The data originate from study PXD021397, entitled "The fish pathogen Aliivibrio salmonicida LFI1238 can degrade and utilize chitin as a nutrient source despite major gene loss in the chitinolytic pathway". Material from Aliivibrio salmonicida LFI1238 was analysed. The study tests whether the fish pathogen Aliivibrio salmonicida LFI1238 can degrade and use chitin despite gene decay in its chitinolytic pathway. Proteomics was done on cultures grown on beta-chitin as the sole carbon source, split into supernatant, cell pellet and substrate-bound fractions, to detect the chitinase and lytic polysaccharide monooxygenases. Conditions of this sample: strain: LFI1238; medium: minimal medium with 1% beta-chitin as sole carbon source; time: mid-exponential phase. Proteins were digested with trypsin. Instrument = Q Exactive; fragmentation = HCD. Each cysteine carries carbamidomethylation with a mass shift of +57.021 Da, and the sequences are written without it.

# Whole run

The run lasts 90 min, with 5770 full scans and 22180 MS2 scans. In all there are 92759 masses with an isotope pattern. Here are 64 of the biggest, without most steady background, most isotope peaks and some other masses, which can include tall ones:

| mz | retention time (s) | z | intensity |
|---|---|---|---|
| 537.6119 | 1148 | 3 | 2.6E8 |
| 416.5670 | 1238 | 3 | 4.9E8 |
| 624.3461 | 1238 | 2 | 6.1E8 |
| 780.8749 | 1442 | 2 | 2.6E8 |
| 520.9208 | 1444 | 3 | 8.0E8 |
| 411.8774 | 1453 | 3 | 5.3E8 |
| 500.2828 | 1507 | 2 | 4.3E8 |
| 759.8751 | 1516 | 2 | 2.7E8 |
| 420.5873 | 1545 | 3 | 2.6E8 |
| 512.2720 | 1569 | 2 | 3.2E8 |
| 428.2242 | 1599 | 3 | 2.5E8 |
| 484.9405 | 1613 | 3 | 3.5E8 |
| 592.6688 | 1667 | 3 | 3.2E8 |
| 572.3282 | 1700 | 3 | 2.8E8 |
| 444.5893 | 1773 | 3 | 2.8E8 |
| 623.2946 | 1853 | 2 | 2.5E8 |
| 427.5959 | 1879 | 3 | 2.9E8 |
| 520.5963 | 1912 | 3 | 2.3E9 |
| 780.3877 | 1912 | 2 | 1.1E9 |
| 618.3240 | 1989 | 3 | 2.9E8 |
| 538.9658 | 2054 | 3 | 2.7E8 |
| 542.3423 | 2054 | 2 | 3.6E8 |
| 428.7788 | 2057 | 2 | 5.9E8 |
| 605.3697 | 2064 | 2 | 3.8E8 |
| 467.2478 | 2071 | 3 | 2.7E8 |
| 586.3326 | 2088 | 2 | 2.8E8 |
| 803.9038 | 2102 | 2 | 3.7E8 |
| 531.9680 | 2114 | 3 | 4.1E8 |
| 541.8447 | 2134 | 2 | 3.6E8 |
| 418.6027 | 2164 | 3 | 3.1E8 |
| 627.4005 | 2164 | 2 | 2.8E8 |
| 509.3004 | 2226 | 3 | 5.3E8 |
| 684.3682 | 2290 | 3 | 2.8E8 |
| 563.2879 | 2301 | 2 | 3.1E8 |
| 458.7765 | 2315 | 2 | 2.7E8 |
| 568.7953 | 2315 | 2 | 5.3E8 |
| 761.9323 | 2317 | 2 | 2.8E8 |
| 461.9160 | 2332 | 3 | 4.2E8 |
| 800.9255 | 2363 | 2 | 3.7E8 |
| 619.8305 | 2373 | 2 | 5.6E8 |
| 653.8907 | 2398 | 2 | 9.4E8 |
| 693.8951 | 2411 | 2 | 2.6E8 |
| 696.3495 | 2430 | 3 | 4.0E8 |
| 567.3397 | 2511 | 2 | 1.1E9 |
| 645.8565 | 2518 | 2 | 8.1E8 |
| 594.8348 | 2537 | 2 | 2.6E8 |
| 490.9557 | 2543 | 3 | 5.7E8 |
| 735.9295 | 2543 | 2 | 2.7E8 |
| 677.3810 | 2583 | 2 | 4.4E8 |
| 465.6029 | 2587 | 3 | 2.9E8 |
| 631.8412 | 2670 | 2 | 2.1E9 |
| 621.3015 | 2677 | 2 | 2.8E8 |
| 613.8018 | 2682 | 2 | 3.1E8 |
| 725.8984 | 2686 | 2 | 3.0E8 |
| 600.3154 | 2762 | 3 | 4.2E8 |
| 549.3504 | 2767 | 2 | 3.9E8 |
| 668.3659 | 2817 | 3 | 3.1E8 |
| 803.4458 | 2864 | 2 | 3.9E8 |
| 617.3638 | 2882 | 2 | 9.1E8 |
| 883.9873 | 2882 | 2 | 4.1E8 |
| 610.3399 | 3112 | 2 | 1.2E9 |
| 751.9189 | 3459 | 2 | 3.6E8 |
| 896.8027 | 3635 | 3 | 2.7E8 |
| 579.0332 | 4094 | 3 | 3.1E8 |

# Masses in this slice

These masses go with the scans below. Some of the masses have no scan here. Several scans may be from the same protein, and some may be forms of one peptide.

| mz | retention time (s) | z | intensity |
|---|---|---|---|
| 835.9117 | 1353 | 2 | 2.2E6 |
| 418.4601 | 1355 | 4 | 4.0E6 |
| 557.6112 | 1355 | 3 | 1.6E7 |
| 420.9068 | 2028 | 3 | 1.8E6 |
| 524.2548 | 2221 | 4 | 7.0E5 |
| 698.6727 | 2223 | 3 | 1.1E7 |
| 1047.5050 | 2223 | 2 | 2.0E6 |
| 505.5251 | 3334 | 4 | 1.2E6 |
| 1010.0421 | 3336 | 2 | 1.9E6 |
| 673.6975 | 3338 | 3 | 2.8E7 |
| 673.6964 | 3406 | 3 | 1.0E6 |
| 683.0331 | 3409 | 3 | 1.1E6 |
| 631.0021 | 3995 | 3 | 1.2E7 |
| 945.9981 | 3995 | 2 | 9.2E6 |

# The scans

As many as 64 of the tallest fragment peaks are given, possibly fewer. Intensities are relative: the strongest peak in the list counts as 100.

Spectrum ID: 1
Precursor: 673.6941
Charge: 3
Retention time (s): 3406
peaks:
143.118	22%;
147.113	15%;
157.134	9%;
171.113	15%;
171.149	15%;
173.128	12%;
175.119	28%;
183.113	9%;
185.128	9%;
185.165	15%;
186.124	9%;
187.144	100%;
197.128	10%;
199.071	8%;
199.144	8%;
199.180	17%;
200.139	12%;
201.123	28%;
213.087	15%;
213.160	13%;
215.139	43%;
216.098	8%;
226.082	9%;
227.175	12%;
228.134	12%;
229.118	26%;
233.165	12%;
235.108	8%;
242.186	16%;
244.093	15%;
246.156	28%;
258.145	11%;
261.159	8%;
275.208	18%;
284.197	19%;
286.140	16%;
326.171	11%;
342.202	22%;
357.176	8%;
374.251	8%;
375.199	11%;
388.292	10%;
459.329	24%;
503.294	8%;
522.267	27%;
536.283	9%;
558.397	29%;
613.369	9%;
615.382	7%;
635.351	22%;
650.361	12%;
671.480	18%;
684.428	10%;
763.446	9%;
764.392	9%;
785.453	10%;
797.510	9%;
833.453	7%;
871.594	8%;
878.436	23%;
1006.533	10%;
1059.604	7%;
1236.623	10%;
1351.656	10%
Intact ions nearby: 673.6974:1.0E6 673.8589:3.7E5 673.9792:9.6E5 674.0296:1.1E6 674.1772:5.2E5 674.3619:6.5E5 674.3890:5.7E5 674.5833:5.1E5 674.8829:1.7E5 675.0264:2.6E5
Marked peaks: y1 147.11, a2 187.14, b2-H2O 197.13, b2 215.14, int(LLD) 342.20, int(NEL) 357.18, y3 374.25, y4 503.29, y5 650.36, y6 763.45, y8 1006.53, y10 1236.62
Rank 1: TLLDLLNTENELFEARK
Probability: 0.99
From: Outer membrane efflux protein (VSAL_II0019, B6EQ11)

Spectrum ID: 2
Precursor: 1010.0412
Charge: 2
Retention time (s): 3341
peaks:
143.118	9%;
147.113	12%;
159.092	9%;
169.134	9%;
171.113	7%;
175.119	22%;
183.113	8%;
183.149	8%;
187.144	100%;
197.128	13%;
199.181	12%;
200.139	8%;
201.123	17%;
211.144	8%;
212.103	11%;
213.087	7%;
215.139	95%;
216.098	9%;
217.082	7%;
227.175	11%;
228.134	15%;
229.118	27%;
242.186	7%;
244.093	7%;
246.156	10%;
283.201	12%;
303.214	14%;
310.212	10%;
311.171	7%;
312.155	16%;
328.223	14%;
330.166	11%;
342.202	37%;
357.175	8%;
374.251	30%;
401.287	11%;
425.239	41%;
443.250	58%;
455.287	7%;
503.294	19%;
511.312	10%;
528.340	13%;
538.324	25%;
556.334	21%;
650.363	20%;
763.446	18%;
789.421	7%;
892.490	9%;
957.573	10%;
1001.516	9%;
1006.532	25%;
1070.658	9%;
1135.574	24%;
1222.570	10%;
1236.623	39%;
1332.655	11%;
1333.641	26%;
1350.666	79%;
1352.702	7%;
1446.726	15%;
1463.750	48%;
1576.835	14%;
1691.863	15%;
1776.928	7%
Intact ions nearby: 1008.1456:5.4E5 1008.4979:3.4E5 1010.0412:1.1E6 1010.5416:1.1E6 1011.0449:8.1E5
Same neutral mass as scan 1, in a different charge state. The peaks in common include scan 1's b2, y1, y3, y4, y5, y6, y8 and y10.
Marked peaks: y1 147.11, a2 187.14, b2-H2O 197.13, int(LL-CO) 199.18, int(LN-CO) 200.14, int(LD-CO) 201.12, b2 215.14, int(NT) 216.10, int(LL) 227.18, int(LN) 228.13, int(LD) 229.12, int(EN) 244.09, y2 303.21, b3-H2O 310.21, b3 328.22, int(LLD) 342.20, int(NEL) 357.18, y3 374.25, b4-H2O 425.24, b4 443.25, int(LLDL) 455.29, y4 503.29, a5 528.34, b5-H2O 538.32, b5 556.33, y5 650.36, y6 763.45, y7 892.49, y8 1006.53, y9 1135.57, y10 1236.62, y11-H2O 1332.66, y11-NH3 1333.64, y11 1350.67, b12-NH3 1352.70, y12-NH3 1446.73, y12 1463.75, y13 1576.84, y14 1691.86
Rank 1: TLLDLLNTENELFEARK
Probability: 0.99
From: Outer membrane efflux protein (VSAL_II0019, B6EQ11)

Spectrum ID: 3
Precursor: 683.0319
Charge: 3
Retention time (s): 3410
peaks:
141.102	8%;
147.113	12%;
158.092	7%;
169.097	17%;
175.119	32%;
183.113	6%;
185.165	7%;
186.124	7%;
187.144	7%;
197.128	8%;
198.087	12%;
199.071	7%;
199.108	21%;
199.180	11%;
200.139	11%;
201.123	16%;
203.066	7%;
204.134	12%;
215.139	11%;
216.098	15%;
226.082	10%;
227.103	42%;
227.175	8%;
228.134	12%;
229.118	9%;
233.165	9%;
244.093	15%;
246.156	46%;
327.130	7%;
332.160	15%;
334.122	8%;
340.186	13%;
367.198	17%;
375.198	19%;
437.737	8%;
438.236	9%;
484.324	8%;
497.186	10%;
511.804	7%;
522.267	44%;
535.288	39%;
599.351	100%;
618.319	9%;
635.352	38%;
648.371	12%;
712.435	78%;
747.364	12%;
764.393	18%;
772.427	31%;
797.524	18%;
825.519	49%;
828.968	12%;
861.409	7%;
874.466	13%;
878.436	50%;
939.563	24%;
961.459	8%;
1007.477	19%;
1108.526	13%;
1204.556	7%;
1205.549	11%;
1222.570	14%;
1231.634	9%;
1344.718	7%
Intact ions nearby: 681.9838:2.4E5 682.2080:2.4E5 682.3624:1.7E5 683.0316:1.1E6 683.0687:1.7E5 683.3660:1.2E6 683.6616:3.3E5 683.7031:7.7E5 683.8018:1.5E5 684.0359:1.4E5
Marked peaks: y1-NH3 158.09, y1 175.12, b3(2+) 186.12, int(TL-CO) 187.14, int(TL-H2O) 197.13, int(NT-H2O) 198.09, int(LL-CO) 199.18, int(LN-CO) 200.14, int(LD-CO) 201.12, int(TL) 215.14, int(NT) 216.10, int(EN-H2O) 226.08, int(LL) 227.18, int(LN) 228.13, int(LD) 229.12, int(EN) 244.09, y2 246.16, y3 375.20, b4 484.32, b9-H2O(2+) 511.80, y4 522.27, b5 599.35, y5-NH3 618.32, y5 635.35, b6 712.44, y6-NH3 747.36, y6 764.39, a7 797.52, b7 825.52, y7-NH3 861.41, y7 878.44, b8 939.56, y8 1007.48, y9 1108.53, y10-H2O 1204.56, y10-NH3 1205.55, y10 1222.57
Rank 1: RTLLDLLNTENELFEAR
Probability: 0.99
From: Outer membrane efflux protein (VSAL_II0019, B6EQ11)

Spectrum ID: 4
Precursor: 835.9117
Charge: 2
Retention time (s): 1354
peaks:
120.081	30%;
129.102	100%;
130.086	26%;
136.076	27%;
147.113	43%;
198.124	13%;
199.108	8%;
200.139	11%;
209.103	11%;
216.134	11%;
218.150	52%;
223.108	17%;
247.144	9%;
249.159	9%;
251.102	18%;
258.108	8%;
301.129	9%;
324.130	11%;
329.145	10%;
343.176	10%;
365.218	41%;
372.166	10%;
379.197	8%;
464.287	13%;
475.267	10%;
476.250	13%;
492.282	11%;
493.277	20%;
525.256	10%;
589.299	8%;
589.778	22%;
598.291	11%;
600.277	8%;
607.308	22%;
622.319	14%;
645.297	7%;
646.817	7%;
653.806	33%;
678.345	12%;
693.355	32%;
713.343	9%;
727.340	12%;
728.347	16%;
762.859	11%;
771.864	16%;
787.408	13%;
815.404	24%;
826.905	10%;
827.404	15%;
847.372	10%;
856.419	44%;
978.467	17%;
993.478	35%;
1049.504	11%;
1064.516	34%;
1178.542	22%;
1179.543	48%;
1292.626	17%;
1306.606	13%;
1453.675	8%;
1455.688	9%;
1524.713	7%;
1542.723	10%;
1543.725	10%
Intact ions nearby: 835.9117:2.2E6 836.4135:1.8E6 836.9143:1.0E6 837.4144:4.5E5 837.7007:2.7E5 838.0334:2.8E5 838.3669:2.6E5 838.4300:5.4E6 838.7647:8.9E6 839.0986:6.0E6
Marked peaks: F immonium 120.08, y1-H2O 129.10, y1-NH3 130.09, Y immonium 136.08, y1 147.11, b2-H2O 198.12, b2-NH3 199.11, y2-H2O 200.14, int(AH) 209.10, b2 216.13, y2 218.15, int(SY-CO) 223.11, int(SY) 251.10, int(EQ) 258.11, int(HY) 301.13, int(DAH) 324.13, int(AEQ) 329.15, y3 365.22, int(AHY) 372.17, b3 379.20, a4 464.29, y4-H2O 475.27, y4-NH3 476.25, b4 492.28, y4 493.28, b9(2+) 525.26, b5-H2O 589.30, b10(2+) 589.78, b5 607.31, y5 622.32, b11-NH3(2+) 645.30, y11(2+) 646.82, b11(2+) 653.81, b6 678.35, y6 693.36, b12(2+) 727.34, y12(2+) 728.35, b13(2+) 762.86, y13(2+) 771.86, a7 787.41, b7 815.40, precursor-H2O(2+) 826.91, precursor-NH3(2+) 827.40, y7 856.42, b8 978.47, y8 993.48, b9 1049.50, y9 1064.52, b10 1178.54, y10 1179.54, y11 1292.63, b11 1306.61, b12 1453.68, y12 1455.69, b13 1524.71, y13 1542.72, y13+i 1543.73
Rank 1: KSYLDAHYAEQFAK
Probability: 0.99
From: Outer membrane efflux protein (VSAL_II0019, B6EQ11)

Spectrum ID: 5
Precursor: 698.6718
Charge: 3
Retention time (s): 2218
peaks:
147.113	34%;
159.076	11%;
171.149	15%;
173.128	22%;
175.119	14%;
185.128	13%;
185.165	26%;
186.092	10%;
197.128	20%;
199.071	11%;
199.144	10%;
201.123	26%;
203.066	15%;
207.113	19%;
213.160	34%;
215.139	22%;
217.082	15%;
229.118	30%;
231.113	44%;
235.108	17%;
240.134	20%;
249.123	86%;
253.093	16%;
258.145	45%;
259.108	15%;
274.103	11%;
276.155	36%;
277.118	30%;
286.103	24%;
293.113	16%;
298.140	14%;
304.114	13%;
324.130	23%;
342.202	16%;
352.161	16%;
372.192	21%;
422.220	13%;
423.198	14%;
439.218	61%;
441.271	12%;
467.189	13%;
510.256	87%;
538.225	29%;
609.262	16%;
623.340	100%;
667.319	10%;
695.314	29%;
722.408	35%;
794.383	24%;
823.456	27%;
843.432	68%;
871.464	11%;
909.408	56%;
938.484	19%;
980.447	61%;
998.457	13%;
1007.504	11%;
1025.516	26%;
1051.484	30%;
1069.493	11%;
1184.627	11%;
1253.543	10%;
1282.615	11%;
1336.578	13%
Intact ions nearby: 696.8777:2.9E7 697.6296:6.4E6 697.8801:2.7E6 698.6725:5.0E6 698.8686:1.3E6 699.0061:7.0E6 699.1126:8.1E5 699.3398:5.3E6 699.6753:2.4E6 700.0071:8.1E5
Marked peaks: y1 147.11, int(AS) 159.08, int(TV-CO) 173.13, int(LA) 185.13, int(VI-CO) 185.17, int(DT-H2O) 199.07, int(TV) 201.12, int(SD) 203.07, int(AY-CO) 207.11, int(VI) 213.16, int(DT) 217.08, int(AY) 235.11, a2 249.12, int(DH) 253.09, y2-H2O 258.15, b2-H2O 259.11, int(ASD) 274.10, y2 276.16, b2 277.12, int(SDT-H2O) 286.10, int(YE) 293.11, int(SDT) 304.11, int(ADH) 324.13, int(DHV) 352.16, b3-H2O 372.19, int(ADHV) 423.20, y3 439.22, int(DHVD) 467.19, y4 510.26, y5 623.34, b6-H2O 695.31, y6 722.41, b7-H2O 794.38, y7 823.46, b8-H2O 909.41, y8 938.48, b9-H2O 980.45, b9 998.46, y9-H2O 1007.50, y9 1025.52, b10-H2O 1051.48, b10 1069.49, b12-H2O 1253.54, y12 1282.62
Rank 1: EFLADHVDAASDTVIAYEK
Probability: 0.99
From: Outer membrane efflux protein (VSAL_II0019, B6EQ11)

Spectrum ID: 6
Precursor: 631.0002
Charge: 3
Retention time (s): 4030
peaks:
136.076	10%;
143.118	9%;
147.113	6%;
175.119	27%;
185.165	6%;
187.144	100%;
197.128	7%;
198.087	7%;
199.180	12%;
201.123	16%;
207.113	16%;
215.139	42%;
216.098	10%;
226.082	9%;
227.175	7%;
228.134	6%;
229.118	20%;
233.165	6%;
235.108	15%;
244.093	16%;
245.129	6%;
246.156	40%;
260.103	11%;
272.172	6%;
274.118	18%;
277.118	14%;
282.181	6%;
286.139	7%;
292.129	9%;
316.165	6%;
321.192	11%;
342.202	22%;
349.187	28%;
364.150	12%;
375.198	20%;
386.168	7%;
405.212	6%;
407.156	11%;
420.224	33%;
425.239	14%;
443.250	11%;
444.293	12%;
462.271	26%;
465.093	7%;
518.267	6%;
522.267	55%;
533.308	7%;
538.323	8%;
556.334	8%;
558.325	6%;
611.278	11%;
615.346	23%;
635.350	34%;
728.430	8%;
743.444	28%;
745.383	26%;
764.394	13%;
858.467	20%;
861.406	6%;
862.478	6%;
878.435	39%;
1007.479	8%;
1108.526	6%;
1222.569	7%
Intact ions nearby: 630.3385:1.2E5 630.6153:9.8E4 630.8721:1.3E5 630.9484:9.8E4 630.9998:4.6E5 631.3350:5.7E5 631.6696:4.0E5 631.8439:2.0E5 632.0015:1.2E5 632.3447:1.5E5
Against scan 1, this peptide measures about 128.08 Da lighter. The peaks in common include scan 1's b2. Shifted by that mass: scan 1's y5 to 522.27 (y4 here), y6 to 635.35 (y5 here), y8 to 878.44 (y7 here), y10 to 1108.53 (y9 here).
Marked peaks: y1 175.12, a2 187.14, b2-H2O 197.13, int(NT-H2O) 198.09, int(LL-CO) 199.18, int(LD-CO) 201.12, b2 215.14, int(NT) 216.10, int(EN-H2O) 226.08, int(LL) 227.18, int(LN) 228.13, int(LD) 229.12, int(EN) 244.09, y2 246.16, int(FE) 277.12, int(LLD) 342.20, y3 375.20, b4-H2O 425.24, b4 443.25, y4 522.27, b5-H2O 538.32, b5 556.33, y5 635.35, y6 764.39, y7-NH3 861.41, y7 878.44, y8 1007.48, y9 1108.53, y10 1222.57
Rank 1: TLLDLLNTENELFEAR
Probability: 0.99
From: Outer membrane efflux protein (VSAL_II0019, B6EQ11)

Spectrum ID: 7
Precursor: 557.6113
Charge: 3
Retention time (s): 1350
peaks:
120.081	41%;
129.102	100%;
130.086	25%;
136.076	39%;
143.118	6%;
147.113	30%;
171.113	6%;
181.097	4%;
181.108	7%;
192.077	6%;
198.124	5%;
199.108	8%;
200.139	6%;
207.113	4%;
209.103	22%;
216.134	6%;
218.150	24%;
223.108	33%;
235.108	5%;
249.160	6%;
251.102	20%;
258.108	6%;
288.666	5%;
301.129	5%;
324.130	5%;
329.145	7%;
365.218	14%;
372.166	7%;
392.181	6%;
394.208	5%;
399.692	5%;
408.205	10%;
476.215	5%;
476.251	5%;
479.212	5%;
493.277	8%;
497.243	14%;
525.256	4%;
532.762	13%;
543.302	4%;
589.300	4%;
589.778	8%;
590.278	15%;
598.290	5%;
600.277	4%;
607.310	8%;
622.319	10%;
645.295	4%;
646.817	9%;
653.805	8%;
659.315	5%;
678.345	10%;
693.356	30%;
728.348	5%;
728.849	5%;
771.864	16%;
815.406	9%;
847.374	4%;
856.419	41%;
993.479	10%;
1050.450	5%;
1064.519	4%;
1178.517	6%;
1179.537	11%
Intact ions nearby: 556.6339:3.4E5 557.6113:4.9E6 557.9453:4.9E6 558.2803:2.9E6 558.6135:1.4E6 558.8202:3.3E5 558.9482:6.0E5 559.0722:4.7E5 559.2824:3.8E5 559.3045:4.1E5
Same neutral mass as scan 4, at another charge and at about the same time. The peaks in common include scan 4's y6, y7, y8, y9, y10, y11(2+), y12(2+) and y13(2+).
Marked peaks: F immonium 120.08, y1-H2O 129.10, y1-NH3 130.09, Y immonium 136.08, y1 147.11, b3-H2O(2+) 181.10, int(AH-CO) 181.11, b2-H2O 198.12, b2-NH3 199.11, y2-H2O 200.14, int(YA-CO) 207.11, int(AH) 209.10, b2 216.13, y2 218.15, int(SY-CO) 223.11, int(YA) 235.11, int(SY) 251.10, int(EQ) 258.11, int(HY) 301.13, int(DAH) 324.13, int(AEQ) 329.15, y3 365.22, int(AHY) 372.17, int(YLD) 392.18, b7-NH3(2+) 399.69, b7(2+) 408.21, int(AEQF) 476.22, y4-NH3 476.25, int(SYLD) 479.21, y4 493.28, y8(2+) 497.24, b9(2+) 525.26, y9(2+) 532.76, b5-H2O 589.30, b10(2+) 589.78, y10(2+) 590.28, b5 607.31, y5 622.32, b11-NH3(2+) 645.30, y11(2+) 646.82, b11(2+) 653.81, b6 678.35, y6 693.36, y12(2+) 728.35, y12(2+)+i 728.85, y13(2+) 771.86, b7 815.41, y7 856.42, y8 993.48, y9 1064.52, y10 1179.54
Rank 1: KSYLDAHYAEQFAK
Probability: 0.99
From: Outer membrane efflux protein (VSAL_II0019, B6EQ11)

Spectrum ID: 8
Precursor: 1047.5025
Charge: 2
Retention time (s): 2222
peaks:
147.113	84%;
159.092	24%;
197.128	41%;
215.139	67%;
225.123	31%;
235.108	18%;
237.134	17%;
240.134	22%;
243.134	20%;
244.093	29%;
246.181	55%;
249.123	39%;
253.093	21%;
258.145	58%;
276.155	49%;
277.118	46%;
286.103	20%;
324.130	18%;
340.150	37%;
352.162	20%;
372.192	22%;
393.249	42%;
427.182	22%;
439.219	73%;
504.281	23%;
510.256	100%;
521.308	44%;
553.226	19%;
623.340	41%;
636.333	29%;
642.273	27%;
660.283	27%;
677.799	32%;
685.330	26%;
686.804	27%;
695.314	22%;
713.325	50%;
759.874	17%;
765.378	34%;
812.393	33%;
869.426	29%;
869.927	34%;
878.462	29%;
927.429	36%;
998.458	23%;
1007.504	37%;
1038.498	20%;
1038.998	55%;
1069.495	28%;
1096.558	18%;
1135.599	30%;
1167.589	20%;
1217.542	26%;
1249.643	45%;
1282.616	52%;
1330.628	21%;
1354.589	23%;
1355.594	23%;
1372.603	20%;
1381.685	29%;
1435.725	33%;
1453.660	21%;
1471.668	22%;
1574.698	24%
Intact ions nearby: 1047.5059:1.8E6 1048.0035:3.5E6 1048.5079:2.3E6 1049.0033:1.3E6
Same neutral mass as scan 5, in a different charge state and at about the same time. Shared peaks include that scan's b9, b10, y1, y2, y3, y4, y5 and y12.
Marked peaks: y1 147.11, int(AY) 235.11, int(HV) 237.13, a2 249.12, int(DH) 253.09, y2-H2O 258.15, y2 276.16, b2 277.12, int(ADH) 324.13, int(DHV) 352.16, b3-H2O 372.19, y3 439.22, y4 510.26, y5 623.34, b13-H2O(2+) 677.80, a6 685.33, b13(2+) 686.80, b6-H2O 695.31, b6 713.33, y14(2+) 759.87, b7 812.39, b8 927.43, b9 998.46, y9-H2O 1007.50, precursor-H2O(2+) 1038.50, precursor-NH3(2+) 1039.00, b10 1069.50, y10 1096.56, y11 1167.59, y12 1282.62, b13-H2O 1354.59, b13-H2O+i 1355.59, b13 1372.60, y13 1381.69, b14-H2O 1453.66, b14 1471.67
Rank 1: EFLADHVDAASDTVIAYEK
Probability: 0.99
From: Outer membrane efflux protein (VSAL_II0019, B6EQ11)

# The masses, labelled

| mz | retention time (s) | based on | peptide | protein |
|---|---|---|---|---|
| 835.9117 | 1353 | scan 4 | KSYLDAHYAEQFAK | Outer membrane efflux protein (B6EQ11) |
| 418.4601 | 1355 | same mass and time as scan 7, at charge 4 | KSYLDAHYAEQFAK | Outer membrane efflux protein (B6EQ11) |
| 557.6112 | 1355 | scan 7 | KSYLDAHYAEQFAK | Outer membrane efflux protein (B6EQ11) |
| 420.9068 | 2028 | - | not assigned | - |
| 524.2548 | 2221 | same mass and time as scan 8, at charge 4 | EFLADHVDAASDTVIAYEK | Outer membrane efflux protein (B6EQ11) |
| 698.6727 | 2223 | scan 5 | EFLADHVDAASDTVIAYEK | Outer membrane efflux protein (B6EQ11) |
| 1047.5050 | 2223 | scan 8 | EFLADHVDAASDTVIAYEK | Outer membrane efflux protein (B6EQ11) |
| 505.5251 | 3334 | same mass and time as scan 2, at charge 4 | TLLDLLNTENELFEARK | Outer membrane efflux protein (B6EQ11) |
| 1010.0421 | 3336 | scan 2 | TLLDLLNTENELFEARK | Outer membrane efflux protein (B6EQ11) |
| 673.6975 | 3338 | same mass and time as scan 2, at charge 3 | TLLDLLNTENELFEARK | Outer membrane efflux protein (B6EQ11) |
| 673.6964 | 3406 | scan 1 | TLLDLLNTENELFEARK | Outer membrane efflux protein (B6EQ11) |
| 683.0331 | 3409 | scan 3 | RTLLDLLNTENELFEAR | Outer membrane efflux protein (B6EQ11) |
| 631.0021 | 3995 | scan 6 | TLLDLLNTENELFEAR | Outer membrane efflux protein (B6EQ11) |
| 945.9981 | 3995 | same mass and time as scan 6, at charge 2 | TLLDLLNTENELFEAR | Outer membrane efflux protein (B6EQ11) |

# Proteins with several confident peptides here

- Scans 1, 2, 3, 4, 5, 6, 7 and 8: 5 peptides of Outer membrane efflux protein (VSAL_II0019, B6EQ11). These scans cover residues 353-371 and 378-408 of its 440 residues.